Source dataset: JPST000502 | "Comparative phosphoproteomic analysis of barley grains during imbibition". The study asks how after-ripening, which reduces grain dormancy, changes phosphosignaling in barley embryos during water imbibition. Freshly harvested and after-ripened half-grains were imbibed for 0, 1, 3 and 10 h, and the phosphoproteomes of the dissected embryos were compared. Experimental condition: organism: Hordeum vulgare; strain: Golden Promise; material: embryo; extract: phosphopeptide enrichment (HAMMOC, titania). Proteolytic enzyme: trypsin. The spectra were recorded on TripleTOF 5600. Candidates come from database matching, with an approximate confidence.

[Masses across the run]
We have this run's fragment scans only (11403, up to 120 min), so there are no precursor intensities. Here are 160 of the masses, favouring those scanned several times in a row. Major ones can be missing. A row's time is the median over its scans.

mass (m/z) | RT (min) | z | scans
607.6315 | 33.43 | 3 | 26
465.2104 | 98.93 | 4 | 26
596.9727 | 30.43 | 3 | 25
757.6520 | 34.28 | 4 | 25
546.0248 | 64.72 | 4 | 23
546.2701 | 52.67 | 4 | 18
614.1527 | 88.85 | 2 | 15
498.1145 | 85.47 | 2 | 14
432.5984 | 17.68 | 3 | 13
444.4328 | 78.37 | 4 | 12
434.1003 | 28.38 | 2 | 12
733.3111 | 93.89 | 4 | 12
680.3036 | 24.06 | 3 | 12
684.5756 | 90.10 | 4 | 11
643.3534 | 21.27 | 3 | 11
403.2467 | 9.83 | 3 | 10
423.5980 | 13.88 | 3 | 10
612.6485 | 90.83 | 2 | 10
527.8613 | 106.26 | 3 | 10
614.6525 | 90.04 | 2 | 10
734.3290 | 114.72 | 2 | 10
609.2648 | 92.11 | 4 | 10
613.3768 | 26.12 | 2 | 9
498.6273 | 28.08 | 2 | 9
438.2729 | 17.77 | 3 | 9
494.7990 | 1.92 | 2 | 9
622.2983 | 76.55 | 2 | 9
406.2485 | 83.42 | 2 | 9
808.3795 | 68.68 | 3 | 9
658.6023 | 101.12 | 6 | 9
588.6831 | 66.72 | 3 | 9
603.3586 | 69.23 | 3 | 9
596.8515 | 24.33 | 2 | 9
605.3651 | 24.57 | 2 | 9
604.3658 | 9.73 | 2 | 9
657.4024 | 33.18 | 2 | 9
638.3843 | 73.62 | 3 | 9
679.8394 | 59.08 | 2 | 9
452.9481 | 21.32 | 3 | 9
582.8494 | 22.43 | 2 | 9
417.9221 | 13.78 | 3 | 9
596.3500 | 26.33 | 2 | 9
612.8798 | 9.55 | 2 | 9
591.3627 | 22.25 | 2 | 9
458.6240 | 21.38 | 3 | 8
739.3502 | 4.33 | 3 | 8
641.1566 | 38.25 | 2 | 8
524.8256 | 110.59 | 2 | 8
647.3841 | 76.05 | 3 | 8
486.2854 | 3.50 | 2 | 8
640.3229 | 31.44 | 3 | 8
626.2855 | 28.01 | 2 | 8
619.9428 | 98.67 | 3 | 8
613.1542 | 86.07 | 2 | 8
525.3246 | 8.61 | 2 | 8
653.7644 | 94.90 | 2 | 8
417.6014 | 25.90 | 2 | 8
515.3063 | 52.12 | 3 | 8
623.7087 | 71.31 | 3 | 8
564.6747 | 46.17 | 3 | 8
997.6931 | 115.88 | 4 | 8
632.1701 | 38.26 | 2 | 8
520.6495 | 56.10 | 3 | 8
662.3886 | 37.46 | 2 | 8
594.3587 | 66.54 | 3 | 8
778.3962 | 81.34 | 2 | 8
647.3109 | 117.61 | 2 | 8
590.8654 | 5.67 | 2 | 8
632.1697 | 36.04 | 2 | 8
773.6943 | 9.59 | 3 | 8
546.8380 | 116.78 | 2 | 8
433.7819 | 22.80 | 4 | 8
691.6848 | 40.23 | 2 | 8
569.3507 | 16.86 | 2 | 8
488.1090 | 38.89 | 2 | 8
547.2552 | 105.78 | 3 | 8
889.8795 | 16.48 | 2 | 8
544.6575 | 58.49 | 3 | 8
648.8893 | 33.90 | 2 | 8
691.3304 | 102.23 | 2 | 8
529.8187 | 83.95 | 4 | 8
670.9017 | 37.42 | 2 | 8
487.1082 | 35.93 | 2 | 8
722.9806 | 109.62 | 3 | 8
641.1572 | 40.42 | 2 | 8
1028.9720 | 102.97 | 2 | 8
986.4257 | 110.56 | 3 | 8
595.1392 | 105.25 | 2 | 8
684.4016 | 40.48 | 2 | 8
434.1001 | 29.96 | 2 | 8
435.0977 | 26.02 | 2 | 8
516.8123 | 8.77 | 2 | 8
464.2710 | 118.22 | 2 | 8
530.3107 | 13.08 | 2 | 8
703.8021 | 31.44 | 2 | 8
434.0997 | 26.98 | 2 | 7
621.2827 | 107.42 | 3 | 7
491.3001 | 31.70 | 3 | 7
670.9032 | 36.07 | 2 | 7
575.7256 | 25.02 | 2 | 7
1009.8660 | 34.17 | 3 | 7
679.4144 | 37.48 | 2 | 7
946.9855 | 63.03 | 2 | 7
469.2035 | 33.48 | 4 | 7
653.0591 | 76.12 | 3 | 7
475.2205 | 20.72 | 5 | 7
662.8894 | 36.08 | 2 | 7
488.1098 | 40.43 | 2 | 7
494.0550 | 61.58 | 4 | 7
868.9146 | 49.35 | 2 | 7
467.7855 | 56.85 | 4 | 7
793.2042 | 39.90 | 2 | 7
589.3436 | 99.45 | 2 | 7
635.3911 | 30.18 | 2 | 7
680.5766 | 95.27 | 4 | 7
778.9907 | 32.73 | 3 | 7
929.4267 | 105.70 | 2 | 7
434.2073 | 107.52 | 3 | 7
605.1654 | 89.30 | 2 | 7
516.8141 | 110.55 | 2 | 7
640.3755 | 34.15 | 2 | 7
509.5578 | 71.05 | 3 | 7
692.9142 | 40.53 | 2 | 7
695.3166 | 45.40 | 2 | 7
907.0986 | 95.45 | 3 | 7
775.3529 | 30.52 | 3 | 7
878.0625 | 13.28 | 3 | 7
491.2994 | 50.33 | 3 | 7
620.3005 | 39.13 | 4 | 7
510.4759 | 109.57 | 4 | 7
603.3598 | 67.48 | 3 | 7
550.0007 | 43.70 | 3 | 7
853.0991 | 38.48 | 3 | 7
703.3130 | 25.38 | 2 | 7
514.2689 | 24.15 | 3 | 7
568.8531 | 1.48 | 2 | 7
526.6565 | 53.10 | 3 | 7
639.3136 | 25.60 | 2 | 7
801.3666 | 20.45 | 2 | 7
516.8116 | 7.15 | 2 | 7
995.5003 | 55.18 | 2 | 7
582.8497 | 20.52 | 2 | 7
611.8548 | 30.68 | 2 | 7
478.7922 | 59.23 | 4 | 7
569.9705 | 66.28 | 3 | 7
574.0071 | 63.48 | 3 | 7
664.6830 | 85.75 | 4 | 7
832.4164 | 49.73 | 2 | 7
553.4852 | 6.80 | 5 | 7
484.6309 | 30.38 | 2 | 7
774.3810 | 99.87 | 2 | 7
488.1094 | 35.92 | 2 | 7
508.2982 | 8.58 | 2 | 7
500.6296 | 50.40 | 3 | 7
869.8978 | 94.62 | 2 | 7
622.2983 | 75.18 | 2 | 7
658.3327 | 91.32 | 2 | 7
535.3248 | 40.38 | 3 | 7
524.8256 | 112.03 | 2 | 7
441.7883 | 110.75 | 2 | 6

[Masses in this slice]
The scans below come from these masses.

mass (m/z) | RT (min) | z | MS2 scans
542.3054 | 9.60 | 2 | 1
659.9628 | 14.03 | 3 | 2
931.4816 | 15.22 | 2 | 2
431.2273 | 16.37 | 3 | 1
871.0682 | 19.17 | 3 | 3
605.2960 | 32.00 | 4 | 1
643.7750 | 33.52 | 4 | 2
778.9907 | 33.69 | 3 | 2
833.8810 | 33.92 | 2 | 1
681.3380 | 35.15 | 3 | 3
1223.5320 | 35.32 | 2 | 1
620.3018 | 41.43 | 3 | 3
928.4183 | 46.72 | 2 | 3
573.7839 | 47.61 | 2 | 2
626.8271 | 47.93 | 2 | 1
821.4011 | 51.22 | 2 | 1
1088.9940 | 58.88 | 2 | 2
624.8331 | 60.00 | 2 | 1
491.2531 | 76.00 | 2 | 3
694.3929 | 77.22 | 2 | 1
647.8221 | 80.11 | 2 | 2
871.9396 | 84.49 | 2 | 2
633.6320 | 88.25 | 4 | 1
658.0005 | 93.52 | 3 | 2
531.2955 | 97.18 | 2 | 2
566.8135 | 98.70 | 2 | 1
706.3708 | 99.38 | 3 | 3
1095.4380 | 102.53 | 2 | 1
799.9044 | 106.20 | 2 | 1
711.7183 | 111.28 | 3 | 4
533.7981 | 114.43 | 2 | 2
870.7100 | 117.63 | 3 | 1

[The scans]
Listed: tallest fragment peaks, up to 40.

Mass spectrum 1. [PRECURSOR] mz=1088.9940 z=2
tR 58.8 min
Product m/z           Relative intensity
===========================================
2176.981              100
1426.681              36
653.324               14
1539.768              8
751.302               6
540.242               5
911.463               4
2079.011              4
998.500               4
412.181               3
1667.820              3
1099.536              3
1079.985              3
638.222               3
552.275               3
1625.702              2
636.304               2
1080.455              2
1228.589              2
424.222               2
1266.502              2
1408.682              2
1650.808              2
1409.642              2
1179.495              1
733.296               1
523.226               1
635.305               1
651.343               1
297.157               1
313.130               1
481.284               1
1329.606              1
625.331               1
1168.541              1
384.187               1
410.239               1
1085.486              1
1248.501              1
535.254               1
Assignments: y3 = 424.222 | y4 = 552.275 | y5 = 651.343 | y7 = 911.463 | y8 = 998.500 | y9 = 1099.536 | y10 = 1228.589 | y11 = 1329.606 | y12 = 1426.681 | y13 = 1539.768 | y14 = 1667.820 | b6 = 638.222 | b7 = 751.302 | b11 = 1179.495 | b12 = 1266.502 | b15 = 1625.702 | y4-NH3 = 535.254 | y12-H2O = 1408.682 | y12-NH3 = 1409.642 | y14-NH3 = 1650.808 | b5-H3PO4 = 412.181 | b6-H3PO4 = 540.242 | b7-H3PO4 = 653.324 | b7-H2O = 733.296 | b12-H3PO4 = 1168.541 | b12-H2O = 1248.501 | prec-H2O^2 = 1079.985 | prec = 2176.981
Proposed peptides:
* AGDS(ph)VQLPTETSPYVQYNK | confident, 99%

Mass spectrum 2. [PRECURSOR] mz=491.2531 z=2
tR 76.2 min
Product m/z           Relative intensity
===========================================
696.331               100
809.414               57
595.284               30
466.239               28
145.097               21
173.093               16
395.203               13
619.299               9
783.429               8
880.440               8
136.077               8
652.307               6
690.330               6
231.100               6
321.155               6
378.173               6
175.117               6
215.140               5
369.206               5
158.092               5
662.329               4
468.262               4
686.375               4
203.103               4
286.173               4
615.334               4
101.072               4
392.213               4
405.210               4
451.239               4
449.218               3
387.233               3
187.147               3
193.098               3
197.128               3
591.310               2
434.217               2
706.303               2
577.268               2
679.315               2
Assignments: y1 = 175.117 | y3 = 395.203 | y4 = 466.239 | y5 = 595.284 | y6 = 696.331 | y7 = 809.414 | y7^2 = 405.210 | y8 = 880.440 | b2 = 173.093 | b3 = 286.173 | y1-NH3 = 158.092 | y2-NH3 = 321.155 | y3-NH3 = 378.173 | y4-NH3 = 449.218 | y5-H2O = 577.268 | y6-NH3 = 679.315 | b4-H2O = 369.206 | a2 = 145.097 | internal IT-H2O = 197.128 | internal IT = 215.140 | immonium Y = 136.077
Proposed peptides:
* TAITEAGYR | confident, 99%

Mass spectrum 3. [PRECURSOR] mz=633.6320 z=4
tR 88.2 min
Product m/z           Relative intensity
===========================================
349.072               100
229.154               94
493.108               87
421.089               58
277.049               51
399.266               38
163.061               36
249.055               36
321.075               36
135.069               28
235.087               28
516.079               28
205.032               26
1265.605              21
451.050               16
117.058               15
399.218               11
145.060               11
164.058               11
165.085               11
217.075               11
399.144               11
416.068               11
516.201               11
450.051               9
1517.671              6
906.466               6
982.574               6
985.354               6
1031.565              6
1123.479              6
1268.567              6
Assignments: -
Proposed peptides: no peptide assigned

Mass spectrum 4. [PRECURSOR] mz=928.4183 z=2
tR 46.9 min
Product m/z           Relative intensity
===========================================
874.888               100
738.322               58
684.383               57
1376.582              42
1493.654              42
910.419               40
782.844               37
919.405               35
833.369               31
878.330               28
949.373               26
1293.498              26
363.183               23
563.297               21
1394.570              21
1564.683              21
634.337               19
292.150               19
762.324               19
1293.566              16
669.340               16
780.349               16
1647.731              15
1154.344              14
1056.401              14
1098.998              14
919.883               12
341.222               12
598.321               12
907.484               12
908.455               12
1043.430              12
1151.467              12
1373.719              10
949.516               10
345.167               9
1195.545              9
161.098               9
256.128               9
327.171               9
Assignments: y3 = 292.150 | y4 = 363.183 | y6 = 563.297 | y7 = 634.337 | y10 = 907.484 | b9 = 878.330 | b10 = 949.373 | b12 = 1151.467 | b15 = 1394.570 | b16 = 1493.654 | b17 = 1564.683 | b9-H3PO4 = 780.349 | b14-H3PO4 = 1195.545 | b15-H2O = 1376.582 | b18-H2O = 1647.731 | prec-H2O^2 = 919.405
Proposed peptides:
* EIGGDS(ph)PAAATTAATVATTA | probable, 90%

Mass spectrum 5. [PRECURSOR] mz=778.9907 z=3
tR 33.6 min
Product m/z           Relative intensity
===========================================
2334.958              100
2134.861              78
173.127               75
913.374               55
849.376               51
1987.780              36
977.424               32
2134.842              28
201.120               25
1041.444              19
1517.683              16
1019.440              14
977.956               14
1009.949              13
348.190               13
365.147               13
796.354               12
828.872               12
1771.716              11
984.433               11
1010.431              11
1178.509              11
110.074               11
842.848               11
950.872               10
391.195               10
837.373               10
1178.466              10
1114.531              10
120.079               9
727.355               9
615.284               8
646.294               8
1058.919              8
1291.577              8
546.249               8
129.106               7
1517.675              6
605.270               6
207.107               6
Assignments: y3 = 391.195 | y7 = 913.374 | y9 = 1041.444 | y10 = 1178.509 | y11 = 1291.577 | y11^2 = 646.294 | y13 = 1517.675 | y14^2 = 842.848 | y15 = 1771.716 | y16^2 = 950.872 | y17 = 1987.780 | y18 = 2134.842 | b2 = 201.120 | b3 = 348.190 | y7-CH4SO = 849.376 | y15-H3PO4^2 = 837.373 | y18-H2O^2 = 1058.919 | b5-H2O = 546.249 | a2 = 173.127 | prec = 2334.958 | immonium F = 120.079
Proposed peptides:
* TVFSESS(ph)PELHGAPM(ox)YDSER | probable, 90%
* TVFSES(ph)SPELHGAPM(ox)YDSER | unlikely, 5%
The peaks do not settle the modification site.

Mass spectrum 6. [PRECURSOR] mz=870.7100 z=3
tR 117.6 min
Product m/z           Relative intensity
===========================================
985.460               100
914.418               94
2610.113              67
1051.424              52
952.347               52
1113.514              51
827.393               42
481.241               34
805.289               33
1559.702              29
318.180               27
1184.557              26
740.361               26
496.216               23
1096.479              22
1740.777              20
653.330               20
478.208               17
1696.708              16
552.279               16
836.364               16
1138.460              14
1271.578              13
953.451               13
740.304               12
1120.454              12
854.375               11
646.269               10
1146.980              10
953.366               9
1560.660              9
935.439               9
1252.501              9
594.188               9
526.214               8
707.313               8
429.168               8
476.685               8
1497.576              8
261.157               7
Assignments: y2 = 261.157 | y3 = 318.180 | y4 = 481.241 | y5 = 552.279 | y6 = 653.330 | y7 = 740.361 | y8 = 827.393 | y9 = 914.418 | y10 = 985.460 | y11 = 1113.514 | y12 = 1184.557 | y13 = 1271.578 | y17 = 1559.702 | b5 = 594.188 | b7 = 805.289 | b8 = 952.347 | b8^2 = 476.685 | b9 = 1051.424 | b9^2 = 526.214 | b10 = 1138.460 | b12 = 1252.501 | b15 = 1497.576 | b17 = 1696.708 | b23^2 = 1146.980 | y11-NH3 = 1096.479 | b5-H3PO4 = 496.216 | b7-H3PO4 = 707.313 | b8-H3PO4 = 854.375 | b9-H3PO4 = 953.451 | b10-H2O = 1120.454 | b15-H2O^2 = 740.304 | prec = 2610.113
Proposed peptides:
* HSTST(ph)PNFVSGGSSAQASSSTAYGNK | possible, 40%
* HS(ph)TSTPNFVSGGSSAQASSSTAYGNK | unlikely, 25%
* HSTS(ph)TPNFVSGGSSAQASSSTAYGNK | unlikely, 20%
* HST(ph)STPNFVSGGSSAQASSSTAYGNK | unlikely, 10%
The peaks do not settle the modification site.

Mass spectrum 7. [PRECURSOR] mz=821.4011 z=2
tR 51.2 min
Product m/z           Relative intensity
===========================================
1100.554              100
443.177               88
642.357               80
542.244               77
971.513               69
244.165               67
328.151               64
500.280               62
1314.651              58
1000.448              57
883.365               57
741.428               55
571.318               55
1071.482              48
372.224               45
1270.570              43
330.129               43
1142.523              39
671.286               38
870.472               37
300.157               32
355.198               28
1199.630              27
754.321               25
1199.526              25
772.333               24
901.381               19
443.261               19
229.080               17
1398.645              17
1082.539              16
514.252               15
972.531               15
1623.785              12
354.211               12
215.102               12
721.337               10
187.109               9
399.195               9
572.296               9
Assignments: y2 = 244.165 | y3 = 372.224 | y4 = 443.261 | y5 = 500.280 | y6 = 571.318 | y7 = 642.357 | y8 = 741.428 | y9 = 870.472 | y10 = 971.513 | y11 = 1100.554 | y12 = 1199.630 | y13 = 1314.651 | b2 = 229.080 | b3 = 328.151 | b4 = 443.177 | b5 = 542.244 | b6 = 671.286 | b7 = 772.333 | b8 = 901.381 | b9 = 1000.448 | b10 = 1071.482 | b11 = 1142.523 | b12 = 1199.526 | b13 = 1270.570 | b14 = 1398.645 | y3-H2O = 354.211 | y3-NH3 = 355.198 | y11-H2O = 1082.539 | b7-H2O = 754.321 | b8-H2O = 883.365 | a3 = 300.157 | a5 = 514.252 | internal DV-CO = 187.109 | internal DV = 215.102 | internal DVD = 330.129
Proposed peptides:
* (ac)-ADVDVETEVAAGAQPK | confident, 99%

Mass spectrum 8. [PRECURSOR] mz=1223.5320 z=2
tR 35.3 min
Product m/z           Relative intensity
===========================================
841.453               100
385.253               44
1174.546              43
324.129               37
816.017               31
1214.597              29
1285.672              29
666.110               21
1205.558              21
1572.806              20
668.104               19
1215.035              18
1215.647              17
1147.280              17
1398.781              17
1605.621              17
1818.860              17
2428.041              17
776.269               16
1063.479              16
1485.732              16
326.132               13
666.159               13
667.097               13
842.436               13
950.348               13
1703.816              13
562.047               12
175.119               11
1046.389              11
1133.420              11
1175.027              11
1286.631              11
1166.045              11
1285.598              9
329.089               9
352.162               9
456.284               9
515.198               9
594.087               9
Assignments: y1 = 175.119 | y3 = 385.253 | y4 = 456.284 | y8 = 841.453 | y12 = 1214.597 | y13 = 1285.672 | y16 = 1572.806 | y17 = 1703.816 | y18 = 1818.860 | b16 = 1605.621 | b10-H3PO4 = 950.348 | prec-H3PO4^2 = 1174.546 | prec-NH3^2 = 1215.035
Proposed peptides:
* NAS(ph)TSSDMSSLASQGTPSNSAPLR | unlikely, 30%
* NAST(ph)SSDMSSLASQGTPSNSAPLR | unlikely, 25%
* NASTS(ph)SDMSSLASQGTPSNSAPLR | unlikely, 20%
* NASTSS(ph)DMSSLASQGTPSNSAPLR | unlikely, 15%
The peaks do not settle the modification site.

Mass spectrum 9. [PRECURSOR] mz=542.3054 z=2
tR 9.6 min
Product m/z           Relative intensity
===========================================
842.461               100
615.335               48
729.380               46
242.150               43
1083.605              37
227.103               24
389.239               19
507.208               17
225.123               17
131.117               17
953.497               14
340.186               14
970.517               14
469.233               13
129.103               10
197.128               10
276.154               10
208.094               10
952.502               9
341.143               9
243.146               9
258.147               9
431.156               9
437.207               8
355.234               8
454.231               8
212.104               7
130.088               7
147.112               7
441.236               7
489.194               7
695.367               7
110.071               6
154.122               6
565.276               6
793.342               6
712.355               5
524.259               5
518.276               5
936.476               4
Assignments: y1 = 147.112 | y2 = 276.154 | y3 = 389.239 | y4 = 518.276 | y5 = 615.335 | y6 = 729.380 | y7 = 842.461 | y8 = 970.517 | b2 = 242.150 | b3 = 355.234 | b6 = 695.367 | y1-H2O = 129.103 | y1-NH3 = 130.088 | y2-H2O = 258.147 | y6-NH3 = 712.355 | y8-H2O = 952.502 | y8-NH3 = 953.497 | b2-NH3 = 225.123 | prec = 1083.605 | internal NP = 212.104 | internal PE = 227.103 | internal PEL = 340.186 | internal NPE = 341.143 | internal INPE = 454.231
Proposed peptides:
* LQINPELEK | likely, 75%
* IQINPELEK | unlikely, 25%
Mass alone cannot separate the I and L versions.

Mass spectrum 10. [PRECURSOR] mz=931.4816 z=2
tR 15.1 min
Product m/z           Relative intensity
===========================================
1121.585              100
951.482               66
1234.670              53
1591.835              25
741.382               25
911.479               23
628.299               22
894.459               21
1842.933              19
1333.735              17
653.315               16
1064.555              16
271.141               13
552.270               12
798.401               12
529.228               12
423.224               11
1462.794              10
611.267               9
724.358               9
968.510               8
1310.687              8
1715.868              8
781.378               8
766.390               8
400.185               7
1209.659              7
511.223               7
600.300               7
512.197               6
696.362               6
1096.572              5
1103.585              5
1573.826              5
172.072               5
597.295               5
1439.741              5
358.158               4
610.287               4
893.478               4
Assignments: y3 = 423.224 | y4 = 552.270 | y5 = 653.315 | y6 = 766.390 | y7 = 894.459 | y8 = 951.482 | y9 = 1064.555 | y10 = 1121.585 | y11 = 1234.670 | y12 = 1333.735 | y13 = 1462.794 | y14 = 1591.835 | b2 = 172.072 | b3 = 271.141 | b4 = 400.185 | b5 = 529.228 | b6 = 628.299 | b7 = 741.382 | b8 = 798.401 | b9 = 911.479 | b10 = 968.510 | b11 = 1096.572 | b12 = 1209.659 | b13 = 1310.687 | b14 = 1439.741 | b16 = 1715.868 | y10-H2O = 1103.585 | y14-H2O = 1573.826 | b5-H2O = 511.223 | b5-NH3 = 512.197 | b6-H2O = 610.287 | b6-NH3 = 611.267 | b7-NH3 = 724.358 | b8-NH3 = 781.378 | b9-H2O = 893.478 | a6 = 600.300
Proposed peptides:
* NGVEEVLGLGQLTEFEK | confident, 99%

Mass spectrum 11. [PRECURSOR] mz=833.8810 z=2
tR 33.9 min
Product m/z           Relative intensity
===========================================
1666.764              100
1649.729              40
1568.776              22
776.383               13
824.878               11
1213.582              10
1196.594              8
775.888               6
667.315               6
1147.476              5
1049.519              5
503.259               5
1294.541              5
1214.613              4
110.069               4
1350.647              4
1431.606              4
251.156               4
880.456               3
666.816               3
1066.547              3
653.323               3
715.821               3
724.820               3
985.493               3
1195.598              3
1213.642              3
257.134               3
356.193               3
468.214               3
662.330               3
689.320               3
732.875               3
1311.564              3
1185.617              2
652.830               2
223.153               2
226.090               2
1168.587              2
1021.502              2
Assignments: y4 = 503.259 | y6 = 689.320 | b3 = 356.193 | b11 = 1311.564 | b12^2 = 724.820 | b8-H3PO4 = 880.456 | b10-NH3 = 1147.476 | b11-H3PO4 = 1213.582 | b11-NH3 = 1294.541 | b12-H3PO4 = 1350.647 | b12-NH3 = 1431.606 | prec-H2O^2 = 824.878 | immonium H = 110.069
Proposed peptides:
* QLNEVRAS(ph)GEFHIS | probable, 90%

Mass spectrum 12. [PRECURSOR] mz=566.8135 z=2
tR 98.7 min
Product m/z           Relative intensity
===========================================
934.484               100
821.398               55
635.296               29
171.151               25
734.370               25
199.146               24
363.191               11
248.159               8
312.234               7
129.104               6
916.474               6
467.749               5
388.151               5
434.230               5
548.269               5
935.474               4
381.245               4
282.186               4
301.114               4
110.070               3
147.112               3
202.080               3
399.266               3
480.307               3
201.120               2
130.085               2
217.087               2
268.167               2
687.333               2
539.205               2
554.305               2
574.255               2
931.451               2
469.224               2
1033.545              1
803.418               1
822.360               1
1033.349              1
Assignments: y1 = 147.112 | y2 = 248.159 | y3 = 363.191 | y4 = 434.230 | y5 = 548.269 | y6 = 635.296 | y7 = 734.370 | y8 = 821.398 | y9 = 934.484 | y9^2 = 467.749 | y10 = 1033.545 | b2 = 199.146 | b3 = 312.234 | b4 = 399.266 | y1-H2O = 129.104 | y1-NH3 = 130.085 | y9-H2O = 916.474 | b4-H2O = 381.245 | a2 = 171.151 | internal NAD = 301.114
Proposed peptides:
* VVLSVSNADTK | confident, 99%

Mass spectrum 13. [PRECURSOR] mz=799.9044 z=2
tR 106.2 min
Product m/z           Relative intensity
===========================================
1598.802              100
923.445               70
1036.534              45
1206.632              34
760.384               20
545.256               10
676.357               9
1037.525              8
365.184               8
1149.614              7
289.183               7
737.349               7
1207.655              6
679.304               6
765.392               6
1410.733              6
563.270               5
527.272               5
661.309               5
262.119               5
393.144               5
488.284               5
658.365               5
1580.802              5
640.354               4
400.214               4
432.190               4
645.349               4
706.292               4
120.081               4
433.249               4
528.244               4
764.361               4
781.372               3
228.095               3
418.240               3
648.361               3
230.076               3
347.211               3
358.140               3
Assignments: y3 = 289.183 | y6 = 645.349 | y7 = 760.384 | y8 = 923.445 | y9 = 1036.534 | y10 = 1149.614 | y11 = 1206.632 | y13 = 1410.733 | b7 = 676.357 | y4-H2O = 400.214 | b3-H2O = 228.095 | b5-H2O = 432.190 | b7-H2O = 658.365 | prec = 1598.802 | internal DN = 230.076 | internal GFG = 262.119 | immonium F = 120.081
Proposed peptides:
* STGFGLIYDNLEAAK | confident, 99%

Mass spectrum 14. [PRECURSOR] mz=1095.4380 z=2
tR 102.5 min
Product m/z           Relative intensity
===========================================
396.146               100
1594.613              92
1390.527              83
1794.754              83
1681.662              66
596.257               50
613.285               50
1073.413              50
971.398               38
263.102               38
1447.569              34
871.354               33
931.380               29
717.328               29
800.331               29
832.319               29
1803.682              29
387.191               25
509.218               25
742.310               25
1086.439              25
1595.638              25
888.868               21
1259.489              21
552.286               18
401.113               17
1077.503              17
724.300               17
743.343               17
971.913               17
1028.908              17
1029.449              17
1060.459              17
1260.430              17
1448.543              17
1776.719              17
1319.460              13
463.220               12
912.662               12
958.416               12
Assignments: y3 = 396.146 | y4 = 509.218 | y5 = 596.257 | y7 = 800.331 | y8 = 931.380 | y13 = 1448.543 | y16 = 1803.682 | b3 = 387.191 | b5 = 613.285 | b7 = 871.354 | b8 = 958.416 | b9 = 1073.413 | b11 = 1259.489 | b12 = 1390.527 | b13 = 1447.569 | b14 = 1594.613 | b15 = 1681.662 | b16 = 1794.754 | b17^2 = 971.398 | b18^2 = 1028.908 | b15-H2O^2 = 832.319 | b16-H2O = 1776.719 | b16-H2O^2 = 888.868 | prec-H2O^2 = 1086.439 | internal FD = 263.102 | internal SLFD = 463.220
Proposed peptides:
* KEEPEEESDGEMGFSLFDD | confident, 99%

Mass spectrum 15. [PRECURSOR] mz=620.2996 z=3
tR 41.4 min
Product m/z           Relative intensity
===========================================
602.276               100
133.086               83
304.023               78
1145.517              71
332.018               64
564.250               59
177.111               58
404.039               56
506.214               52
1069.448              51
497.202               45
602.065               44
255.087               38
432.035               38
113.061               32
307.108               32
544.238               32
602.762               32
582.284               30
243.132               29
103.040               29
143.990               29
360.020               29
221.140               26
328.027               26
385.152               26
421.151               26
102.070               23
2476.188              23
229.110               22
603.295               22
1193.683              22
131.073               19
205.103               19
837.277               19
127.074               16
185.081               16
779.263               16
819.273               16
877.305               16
Assignments: -
Proposed peptides: unidentified

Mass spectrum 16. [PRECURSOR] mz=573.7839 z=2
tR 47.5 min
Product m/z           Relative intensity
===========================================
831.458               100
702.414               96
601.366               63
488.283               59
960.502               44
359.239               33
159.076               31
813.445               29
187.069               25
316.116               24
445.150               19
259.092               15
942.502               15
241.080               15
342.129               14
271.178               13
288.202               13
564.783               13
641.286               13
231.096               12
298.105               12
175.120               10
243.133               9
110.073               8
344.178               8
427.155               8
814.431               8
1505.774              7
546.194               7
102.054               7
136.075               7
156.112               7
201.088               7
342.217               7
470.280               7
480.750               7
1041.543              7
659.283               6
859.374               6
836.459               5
Assignments: y1 = 175.120 | y5 = 702.414 | y6 = 831.458 | y7 = 960.502 | y7^2 = 480.750 | b2 = 187.069 | b3 = 316.116 | b4 = 445.150 | y6-H2O = 813.445 | y6-NH3 = 814.431 | y7-H2O = 942.502 | b3-H2O = 298.105 | a2 = 159.076 | prec-H2O^2 = 564.783 | internal EE-CO = 231.096 | internal EE-H2O = 241.080 | internal EE = 259.092 | immonium E = 102.054
Proposed peptides:
* GEEERWKGR | likely, 75%
* GEEEWRKGR | unlikely, 5%
The peaks leave doubt about the order of one residue pair.

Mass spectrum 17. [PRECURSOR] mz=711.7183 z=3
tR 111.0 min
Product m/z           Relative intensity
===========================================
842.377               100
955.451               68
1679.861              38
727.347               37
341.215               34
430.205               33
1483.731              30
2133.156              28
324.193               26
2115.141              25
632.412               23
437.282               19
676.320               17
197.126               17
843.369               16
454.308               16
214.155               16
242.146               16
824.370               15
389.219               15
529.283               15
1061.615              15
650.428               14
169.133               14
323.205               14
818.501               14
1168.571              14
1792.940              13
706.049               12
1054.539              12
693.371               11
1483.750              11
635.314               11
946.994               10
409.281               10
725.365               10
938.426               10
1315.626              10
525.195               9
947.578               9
Assignments: y4 = 389.219 | y8 = 727.347 | y9 = 842.377 | y10 = 955.451 | y11 = 1054.539 | y12 = 1168.571 | y13 = 1315.626 | y15 = 1483.731 | y17 = 1679.861 | y18 = 1792.940 | b2 = 242.146 | b3 = 341.215 | b4 = 454.308 | b6 = 650.428 | b8 = 818.501 | y9-H2O = 824.370 | y10-NH3 = 938.426 | b3-H2O = 323.205 | b3-NH3 = 324.193 | b4-NH3 = 437.282 | b6-H2O = 632.412 | b9-H2O = 947.578 | b10-H2O = 1061.615 | a2 = 214.155 | prec-NH3^3 = 706.049 | prec = 2133.156 | internal VLPV = 409.281
Proposed peptides:
* QLVLPVPAFNVIN(deam)GGSHAGNK | confident, 99%

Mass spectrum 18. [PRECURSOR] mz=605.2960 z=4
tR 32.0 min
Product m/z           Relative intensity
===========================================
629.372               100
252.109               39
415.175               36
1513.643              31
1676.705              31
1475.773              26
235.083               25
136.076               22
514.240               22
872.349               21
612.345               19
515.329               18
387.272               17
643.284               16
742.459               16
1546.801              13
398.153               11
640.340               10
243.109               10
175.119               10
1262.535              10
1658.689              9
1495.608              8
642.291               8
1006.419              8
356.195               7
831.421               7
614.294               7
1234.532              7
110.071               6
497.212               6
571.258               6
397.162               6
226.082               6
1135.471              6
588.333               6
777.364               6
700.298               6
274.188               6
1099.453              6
Assignments: y1 = 175.119 | y2 = 274.188 | y3 = 387.272 | y4 = 515.329 | y5 = 629.372 | y6 = 742.459 | y12 = 1475.773 | y13 = 1546.801 | y14^2 = 831.421 | b2 = 252.109 | b3 = 415.175 | b4 = 514.240 | b5 = 643.284 | b6 = 700.298 | b8 = 872.349 | b14 = 1513.643 | b15 = 1676.705 | y5-NH3 = 612.345 | b2-NH3 = 235.083 | b3-H2O = 397.162 | b4-NH3 = 497.212 | b15-H2O = 1658.689 | internal NQ = 243.109 | internal INQ = 356.195 | immonium H = 110.071 | immonium Y = 136.076
Proposed peptides:
* NHYVEGGDAGNRENYINQLVR | confident, 99%

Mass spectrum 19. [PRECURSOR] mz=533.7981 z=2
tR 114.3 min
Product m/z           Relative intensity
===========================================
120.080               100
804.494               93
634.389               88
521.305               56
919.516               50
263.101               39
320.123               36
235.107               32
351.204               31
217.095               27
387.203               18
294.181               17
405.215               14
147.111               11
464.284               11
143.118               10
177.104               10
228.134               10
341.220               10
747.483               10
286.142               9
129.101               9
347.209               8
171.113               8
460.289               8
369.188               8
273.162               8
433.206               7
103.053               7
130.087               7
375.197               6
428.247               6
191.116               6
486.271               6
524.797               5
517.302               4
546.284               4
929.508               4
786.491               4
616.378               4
Assignments: y1 = 147.111 | y2 = 294.181 | y3 = 351.204 | y4 = 464.284 | y5 = 521.305 | y6 = 634.389 | y8 = 804.494 | y9 = 919.516 | b2 = 263.101 | b3 = 320.123 | b4 = 433.206 | b5 = 546.284 | y1-H2O = 129.101 | y1-NH3 = 130.087 | a2 = 235.107 | prec-H2O^2 = 524.797 | internal GI-CO = 143.118 | internal GI = 171.113 | internal GLG = 228.134 | immonium F = 120.080
Proposed peptides:
* FDGILGLGFK | confident, 99%

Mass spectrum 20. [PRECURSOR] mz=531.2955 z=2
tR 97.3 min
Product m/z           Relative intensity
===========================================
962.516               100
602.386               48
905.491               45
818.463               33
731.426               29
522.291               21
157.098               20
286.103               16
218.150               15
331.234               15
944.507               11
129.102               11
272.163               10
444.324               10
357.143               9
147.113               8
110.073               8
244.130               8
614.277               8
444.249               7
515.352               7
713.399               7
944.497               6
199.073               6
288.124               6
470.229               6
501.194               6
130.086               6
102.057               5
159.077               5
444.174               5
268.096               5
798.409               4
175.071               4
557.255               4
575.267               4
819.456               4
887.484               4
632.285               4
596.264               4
Assignments: y1 = 147.113 | y2 = 218.150 | y3 = 331.234 | y4 = 444.324 | y5 = 515.352 | y6 = 602.386 | y7 = 731.426 | y8 = 818.463 | y9 = 905.491 | y10 = 962.516 | b2 = 157.098 | b3 = 244.130 | y1-NH3 = 130.086 | y9-H2O = 887.484 | y9-H2O^2 = 444.249 | y10-H2O = 944.507 | a2 = 129.102 | prec-H2O^2 = 522.291 | internal SA = 159.077 | internal SS = 175.071 | internal SAL = 272.163
Proposed peptides:
* VGSSESALLAK | confident, 99%

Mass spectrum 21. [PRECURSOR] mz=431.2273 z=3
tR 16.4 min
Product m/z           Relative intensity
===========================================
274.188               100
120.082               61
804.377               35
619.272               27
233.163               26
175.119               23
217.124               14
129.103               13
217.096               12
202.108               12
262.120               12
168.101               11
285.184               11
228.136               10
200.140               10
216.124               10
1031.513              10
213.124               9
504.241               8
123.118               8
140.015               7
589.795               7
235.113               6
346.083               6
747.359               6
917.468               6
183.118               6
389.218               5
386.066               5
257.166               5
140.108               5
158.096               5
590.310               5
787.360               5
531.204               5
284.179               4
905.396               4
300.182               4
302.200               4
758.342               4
Assignments: y1 = 175.119 | y2 = 274.188 | y3 = 389.218 | y4 = 504.241 | y5 = 619.272 | y6 = 747.359 | y7 = 804.377 | y8 = 917.468 | y9 = 1031.513 | y10^2 = 589.795 | y7-NH3 = 787.360 | a2 = 233.163 | internal NL-CO = 200.140 | internal NL = 228.136 | internal FN = 262.120 | immonium F = 120.082
Proposed peptides:
* LFNLGKDDDVR | confident, 99%

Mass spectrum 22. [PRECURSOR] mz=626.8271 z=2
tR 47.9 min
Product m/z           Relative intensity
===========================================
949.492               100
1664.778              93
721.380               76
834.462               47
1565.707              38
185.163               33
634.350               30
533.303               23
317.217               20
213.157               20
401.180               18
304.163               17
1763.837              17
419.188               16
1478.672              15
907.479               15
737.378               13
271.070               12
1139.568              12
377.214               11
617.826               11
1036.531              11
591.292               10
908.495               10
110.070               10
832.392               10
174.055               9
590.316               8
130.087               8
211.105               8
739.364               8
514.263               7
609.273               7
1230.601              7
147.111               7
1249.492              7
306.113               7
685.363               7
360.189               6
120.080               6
Assignments: y3 = 377.214 | y5 = 533.303 | y6 = 634.350 | y7 = 721.380 | y8 = 834.462 | y9 = 949.492 | y10 = 1139.568 | b2 = 304.163 | b3 = 419.188 | y3-NH3 = 360.189 | b3-H2O = 401.180 | b4-H2O = 514.263 | prec-H2O^2 = 617.826
Proposed peptides:
* LW(kyn)DLSTGVTTR | probable, 90%

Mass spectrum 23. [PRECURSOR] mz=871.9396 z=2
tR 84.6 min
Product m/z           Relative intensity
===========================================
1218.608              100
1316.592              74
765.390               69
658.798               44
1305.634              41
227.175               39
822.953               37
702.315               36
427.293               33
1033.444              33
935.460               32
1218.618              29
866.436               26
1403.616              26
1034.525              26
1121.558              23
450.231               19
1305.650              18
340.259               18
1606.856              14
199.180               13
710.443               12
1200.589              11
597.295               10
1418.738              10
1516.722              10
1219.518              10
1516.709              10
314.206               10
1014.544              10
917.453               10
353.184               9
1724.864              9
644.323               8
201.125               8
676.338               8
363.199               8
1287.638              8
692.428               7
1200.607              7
Assignments: y3 = 363.199 | y4 = 450.231 | y5 = 597.295 | y7 = 765.390 | y8 = 866.436 | y9 = 1033.444 | y11 = 1219.518 | y12 = 1316.592 | y12^2 = 658.798 | y13 = 1403.616 | y13^2 = 702.315 | y14 = 1516.709 | b2 = 227.175 | b3 = 340.259 | b4 = 427.293 | b7 = 710.443 | y9-H3PO4 = 935.460 | y10-H3PO4 = 1034.525 | y11-H3PO4 = 1121.558 | y12-H3PO4 = 1218.608 | y13-H3PO4 = 1305.650 | y14-H3PO4 = 1418.738 | b7-H2O = 692.428 | a2 = 199.180 | prec-H3PO4^2 = 822.953 | internal IS = 201.125 | internal LIS = 314.206
Proposed peptides:
* LLISPSVS(ph)TPAFSSTR | probable, 95%

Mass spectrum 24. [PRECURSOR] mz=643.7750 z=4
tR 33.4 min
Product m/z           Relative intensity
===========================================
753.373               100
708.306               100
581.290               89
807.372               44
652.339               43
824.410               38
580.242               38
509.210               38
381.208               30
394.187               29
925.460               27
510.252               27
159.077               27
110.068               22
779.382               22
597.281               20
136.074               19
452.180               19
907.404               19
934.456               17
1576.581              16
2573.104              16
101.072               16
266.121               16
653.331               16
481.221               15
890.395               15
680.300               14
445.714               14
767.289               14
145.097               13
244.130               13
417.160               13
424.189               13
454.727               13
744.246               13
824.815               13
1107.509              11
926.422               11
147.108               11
Assignments: y3 = 381.208 | y4 = 510.252 | y5 = 581.290 | y6 = 652.339 | y7 = 753.373 | y8 = 824.410 | y9 = 925.460 | b5 = 452.180 | b6 = 509.210 | b7 = 580.242 | b8 = 708.306 | b16 = 1576.581 | y8-NH3 = 807.372 | y9-NH3^2 = 454.727 | y11-H2O = 1107.509 | a2 = 159.077 | a5 = 424.189 | internal ATA = 244.130 | internal GAH = 266.121 | internal EGTE = 417.160 | immonium H = 110.068 | immonium Y = 136.074
Proposed peptides:
* DAGAHGAQAT(ph)AEGTEEATATAAEYAK | likely, 75%
* DAGAHGAQATAEGT(ph)EEATATAAEYAK | unlikely, 15%
The peaks do not settle the modification site.

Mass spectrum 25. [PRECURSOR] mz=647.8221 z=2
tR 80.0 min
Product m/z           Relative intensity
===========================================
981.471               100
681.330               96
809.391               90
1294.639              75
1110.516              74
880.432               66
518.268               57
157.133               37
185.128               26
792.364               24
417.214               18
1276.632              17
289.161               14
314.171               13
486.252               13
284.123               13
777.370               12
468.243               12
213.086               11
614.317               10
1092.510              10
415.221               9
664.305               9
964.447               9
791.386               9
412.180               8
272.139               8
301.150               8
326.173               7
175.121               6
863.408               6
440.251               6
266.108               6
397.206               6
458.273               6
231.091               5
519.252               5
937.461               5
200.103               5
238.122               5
Assignments: y1 = 175.121 | y2 = 289.161 | y3 = 417.214 | y4 = 518.268 | y5 = 681.330 | y6 = 809.391 | y7 = 880.432 | y8 = 981.471 | y9 = 1110.516 | b2 = 185.128 | b3 = 314.171 | b4 = 415.221 | b5 = 486.252 | b6 = 614.317 | b7 = 777.370 | y2-NH3 = 272.139 | y5-NH3 = 664.305 | y6-H2O = 791.386 | y6-NH3 = 792.364 | y7-NH3 = 863.408 | y8-NH3 = 964.447 | y9-H2O = 1092.510 | b4-H2O = 397.206 | b5-H2O = 468.243 | a2 = 157.133 | prec = 1294.639 | internal AQ = 200.103 | internal TAQ = 301.150
Proposed peptides:
* ALETAQYTQNR | confident, 99%

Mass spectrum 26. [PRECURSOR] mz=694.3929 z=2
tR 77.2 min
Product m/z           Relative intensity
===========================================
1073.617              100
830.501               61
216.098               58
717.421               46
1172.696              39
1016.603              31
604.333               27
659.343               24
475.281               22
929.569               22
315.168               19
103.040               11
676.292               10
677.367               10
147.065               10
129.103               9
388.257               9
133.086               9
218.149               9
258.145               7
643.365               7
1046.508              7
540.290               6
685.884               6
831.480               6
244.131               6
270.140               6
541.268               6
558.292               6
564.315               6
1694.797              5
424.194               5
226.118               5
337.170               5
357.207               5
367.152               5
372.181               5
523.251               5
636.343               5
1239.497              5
Assignments: y2 = 218.149 | y4 = 388.257 | y5 = 475.281 | y6 = 604.333 | y7 = 717.421 | y8 = 830.501 | y9 = 929.569 | y10 = 1016.603 | y11 = 1073.617 | y12 = 1172.696 | b2 = 216.098 | b3 = 315.168 | b6 = 558.292 | y1-H2O = 129.103 | b6-NH3 = 541.268 | prec-NH3^2 = 685.884 | internal VGS-H2O = 226.118 | internal VGS = 244.131 | internal SGL = 258.145
Proposed peptides:
* TNVGSVLLESGLAK | confident, 99%

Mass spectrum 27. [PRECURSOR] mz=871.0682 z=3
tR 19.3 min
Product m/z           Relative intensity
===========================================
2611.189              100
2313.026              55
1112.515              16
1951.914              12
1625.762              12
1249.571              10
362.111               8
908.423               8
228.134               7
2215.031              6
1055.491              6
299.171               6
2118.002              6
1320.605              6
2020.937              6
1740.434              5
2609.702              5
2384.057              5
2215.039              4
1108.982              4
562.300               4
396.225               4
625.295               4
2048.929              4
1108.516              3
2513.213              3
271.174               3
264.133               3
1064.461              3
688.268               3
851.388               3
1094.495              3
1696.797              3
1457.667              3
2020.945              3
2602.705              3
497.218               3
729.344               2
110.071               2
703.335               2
Assignments: y10 = 908.423 | y11 = 1055.491 | y12 = 1112.515 | y13 = 1249.571 | y13^2 = 625.295 | y14 = 1320.605 | y15 = 1457.667 | y15^2 = 729.344 | y17 = 1625.762 | y18 = 1696.797 | y21 = 1951.914 | y24 = 2313.026 | y25 = 2384.057 | b3 = 228.134 | b4 = 299.171 | b5 = 396.225 | y12-H2O = 1094.495 | y22-H3PO4 = 2020.937 | y23-H3PO4 = 2118.002 | y24-H3PO4 = 2215.039 | b7-H3PO4 = 562.300 | prec = 2611.189 | internal PPS(ph) = 362.111 | immonium H = 110.071
Proposed peptides:
* AGVAPPS(ph)PSAAPAHAHGFGGSSSGPGFR | confident, 98%

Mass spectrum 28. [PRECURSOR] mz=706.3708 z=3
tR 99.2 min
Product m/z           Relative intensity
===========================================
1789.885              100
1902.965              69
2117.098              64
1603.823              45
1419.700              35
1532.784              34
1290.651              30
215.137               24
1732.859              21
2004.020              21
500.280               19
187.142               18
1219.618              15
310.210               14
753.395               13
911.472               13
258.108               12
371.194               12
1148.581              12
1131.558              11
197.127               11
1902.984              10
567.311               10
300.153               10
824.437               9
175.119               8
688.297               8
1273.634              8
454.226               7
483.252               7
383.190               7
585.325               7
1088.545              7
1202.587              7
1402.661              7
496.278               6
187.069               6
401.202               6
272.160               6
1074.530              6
Assignments: y1 = 175.119 | y4 = 500.280 | y11 = 1148.581 | y12 = 1219.618 | y13 = 1290.651 | y14 = 1419.700 | y15 = 1532.784 | y16 = 1603.823 | y17 = 1732.859 | y18 = 1789.885 | y19 = 1902.965 | y20 = 2004.020 | b2 = 215.137 | b6 = 585.325 | y4-NH3 = 483.252 | y7-NH3 = 753.395 | y8-NH3 = 824.437 | y9-NH3 = 911.472 | y10-NH3 = 1074.530 | y11-NH3 = 1131.558 | y12-NH3 = 1202.587 | y13-NH3 = 1273.634 | y14-NH3 = 1402.661 | b2-H2O = 197.127 | b3-H2O = 310.210 | b5-H2O = 496.278 | b6-H2O = 567.311 | a2 = 187.142 | prec = 2117.098 | internal GE = 187.069 | internal GEA = 258.108 | internal TIG = 272.160 | internal IGE = 300.153 | internal IGEA = 371.194 | internal TIGE = 401.202
Proposed peptides:
* ITIGEALEAAGYSAGGRPVER | confident, 99%

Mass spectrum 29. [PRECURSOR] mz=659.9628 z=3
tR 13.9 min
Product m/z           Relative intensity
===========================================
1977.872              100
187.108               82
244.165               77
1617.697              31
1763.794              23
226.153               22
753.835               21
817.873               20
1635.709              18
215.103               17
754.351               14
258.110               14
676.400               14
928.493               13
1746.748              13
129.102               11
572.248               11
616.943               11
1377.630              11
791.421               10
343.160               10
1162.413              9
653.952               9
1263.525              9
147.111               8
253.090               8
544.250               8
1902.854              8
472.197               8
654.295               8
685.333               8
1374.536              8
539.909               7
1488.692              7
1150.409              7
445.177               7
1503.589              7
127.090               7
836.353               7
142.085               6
Assignments: y1 = 147.111 | y2 = 244.165 | y6 = 676.400 | y7 = 791.421 | y8 = 928.493 | y11^2 = 753.835 | y12 = 1635.709 | y13 = 1763.794 | b2 = 215.103 | b3 = 343.160 | b4 = 472.197 | y1-H2O = 129.102 | y2-H2O = 226.153 | y12-H2O = 1617.697 | y13-NH3 = 1746.748 | a2 = 187.108 | prec-H2O^3 = 653.952 | prec-NH3^3 = 654.295 | prec = 1977.872 | internal HD = 253.090
Proposed peptides:
* DVQEAC(gsh)VHDGYVLPK | probable, 85%

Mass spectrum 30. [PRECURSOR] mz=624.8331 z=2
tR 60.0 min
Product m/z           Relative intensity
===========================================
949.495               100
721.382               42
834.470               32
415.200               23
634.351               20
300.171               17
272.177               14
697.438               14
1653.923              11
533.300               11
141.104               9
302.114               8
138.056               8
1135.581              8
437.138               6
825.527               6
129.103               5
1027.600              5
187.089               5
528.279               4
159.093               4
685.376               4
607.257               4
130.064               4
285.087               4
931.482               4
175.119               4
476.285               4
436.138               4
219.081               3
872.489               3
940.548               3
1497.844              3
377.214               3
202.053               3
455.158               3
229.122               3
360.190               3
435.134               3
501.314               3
Against scan 22, this peptide measures about 3.99 Da lighter. Shared peaks include scan 22's y3, y5, y6, y7, y8 and y9. Shifted by that mass: that scan's b2 to 300.171, b3 to 415.200, y10 to 1135.581.
Assignments: y1 = 175.119 | y3 = 377.214 | y4 = 476.285 | y5 = 533.300 | y6 = 634.351 | y7 = 721.382 | y8 = 834.470 | y9 = 949.495 | y10 = 1135.581 | b2 = 300.171 | b3 = 415.200 | b4 = 528.279 | y3-NH3 = 360.190 | y9-H2O = 931.482 | a2 = 272.177 | internal WD = 302.114 | immonium W = 159.093
Proposed peptides:
* LWDLSTGVTTR | confident, 99%

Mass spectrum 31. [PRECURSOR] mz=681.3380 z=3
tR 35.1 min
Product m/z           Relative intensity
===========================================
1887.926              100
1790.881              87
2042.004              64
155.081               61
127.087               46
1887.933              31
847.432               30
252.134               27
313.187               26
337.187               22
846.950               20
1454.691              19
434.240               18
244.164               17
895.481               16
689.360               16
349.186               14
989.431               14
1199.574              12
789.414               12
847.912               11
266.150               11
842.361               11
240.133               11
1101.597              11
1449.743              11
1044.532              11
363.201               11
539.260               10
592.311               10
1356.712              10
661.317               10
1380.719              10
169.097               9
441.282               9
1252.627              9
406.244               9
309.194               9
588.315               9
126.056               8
Assignments: y2 = 244.164 | y4 = 539.260 | y7 = 842.361 | y8 = 989.431 | y10 = 1199.574 | y13 = 1454.691 | y17 = 1790.881 | y18 = 1887.926 | b2 = 155.081 | b3 = 252.134 | b4 = 349.186 | b7 = 588.315 | y3-H3PO4 = 313.187 | y4-H3PO4 = 441.282 | y10-H3PO4 = 1101.597 | y13-H3PO4 = 1356.712 | y17-H3PO4^2 = 846.950 | y18-H3PO4^2 = 895.481 | a2 = 127.087 | prec = 2042.004 | internal PA = 169.097 | internal PAA = 240.133 | internal PPA = 266.150 | internal PPAA = 337.187 | internal PPPA = 363.201 | internal PPPAA = 434.240 | internal PLFSTD = 661.317
Proposed peptides:
* GPPPPAAPSAPLFSTDKS(ph)PK | confident, 99%

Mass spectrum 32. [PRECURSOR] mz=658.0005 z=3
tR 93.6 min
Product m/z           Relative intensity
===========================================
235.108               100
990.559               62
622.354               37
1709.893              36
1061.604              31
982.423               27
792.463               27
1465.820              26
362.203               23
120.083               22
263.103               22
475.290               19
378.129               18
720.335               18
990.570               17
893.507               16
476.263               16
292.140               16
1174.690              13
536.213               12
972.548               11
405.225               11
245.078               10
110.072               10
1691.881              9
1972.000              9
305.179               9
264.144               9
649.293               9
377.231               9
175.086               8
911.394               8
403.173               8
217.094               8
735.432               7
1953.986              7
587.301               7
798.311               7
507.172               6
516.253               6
Assignments: y3 = 305.179 | y4 = 362.203 | y5 = 475.290 | y6 = 622.354 | y7 = 735.432 | y8 = 792.463 | y9 = 893.507 | y10 = 990.559 | y11 = 1061.604 | y12 = 1174.690 | y15 = 1465.820 | y17 = 1709.893 | b2 = 263.103 | b3 = 378.129 | b4 = 507.172 | b7 = 798.311 | b8 = 911.394 | b9 = 982.423 | y10-H2O = 972.548 | y17-H2O = 1691.881 | a2 = 235.108 | internal DE = 245.078 | internal PGH = 292.140 | internal PGHL = 405.225 | internal PGHLA = 476.263 | immonium H = 110.072 | immonium F = 120.083
Proposed peptides:
* DFDEPGHLAPTGLFLGGTK | confident, 99%

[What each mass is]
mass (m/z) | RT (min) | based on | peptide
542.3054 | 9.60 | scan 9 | LQINPELEK (I or L uncertain)
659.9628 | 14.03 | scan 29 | DVQEAC(gsh)VHDGYVLPK
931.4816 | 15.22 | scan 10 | NGVEEVLGLGQLTEFEK
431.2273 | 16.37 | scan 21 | LFNLGKDDDVR
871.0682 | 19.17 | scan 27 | AGVAPPS(ph)PSAAPAHAHGFGGSSSGPGFR
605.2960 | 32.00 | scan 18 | NHYVEGGDAGNRENYINQLVR
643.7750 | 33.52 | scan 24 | DAGAHGAQAT(ph)AEGTEEATATAAEYAK (site uncertain)
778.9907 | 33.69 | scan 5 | TVFSESS(ph)PELHGAPM(ox)YDSER (site uncertain)
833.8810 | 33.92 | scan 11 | QLNEVRAS(ph)GEFHIS
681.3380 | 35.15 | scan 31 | GPPPPAAPSAPLFSTDKS(ph)PK
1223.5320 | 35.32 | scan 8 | NAS(ph)TSSDMSSLASQGTPSNSAPLR (site uncertain)
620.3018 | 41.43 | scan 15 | unassigned
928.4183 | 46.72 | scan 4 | EIGGDS(ph)PAAATTAATVATTA
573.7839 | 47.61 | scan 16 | GEEERWKGR (uncertain)
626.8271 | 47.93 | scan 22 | LW(kyn)DLSTGVTTR
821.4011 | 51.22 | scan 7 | (ac)-ADVDVETEVAAGAQPK
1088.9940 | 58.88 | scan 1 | AGDS(ph)VQLPTETSPYVQYNK
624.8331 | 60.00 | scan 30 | LWDLSTGVTTR
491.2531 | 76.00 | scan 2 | TAITEAGYR
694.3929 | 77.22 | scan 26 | TNVGSVLLESGLAK
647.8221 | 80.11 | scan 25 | ALETAQYTQNR
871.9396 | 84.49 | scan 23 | LLISPSVS(ph)TPAFSSTR
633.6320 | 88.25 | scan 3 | unassigned
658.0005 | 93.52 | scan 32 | DFDEPGHLAPTGLFLGGTK
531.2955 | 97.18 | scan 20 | VGSSESALLAK
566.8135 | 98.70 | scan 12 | VVLSVSNADTK
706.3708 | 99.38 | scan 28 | ITIGEALEAAGYSAGGRPVER
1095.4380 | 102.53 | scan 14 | KEEPEEESDGEMGFSLFDD
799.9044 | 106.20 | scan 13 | STGFGLIYDNLEAAK
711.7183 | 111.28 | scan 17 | QLVLPVPAFNVIN(deam)GGSHAGNK
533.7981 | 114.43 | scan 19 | FDGILGLGFK
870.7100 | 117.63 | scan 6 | HSTST(ph)PNFVSGGSSAQASSSTAYGNK (site uncertain)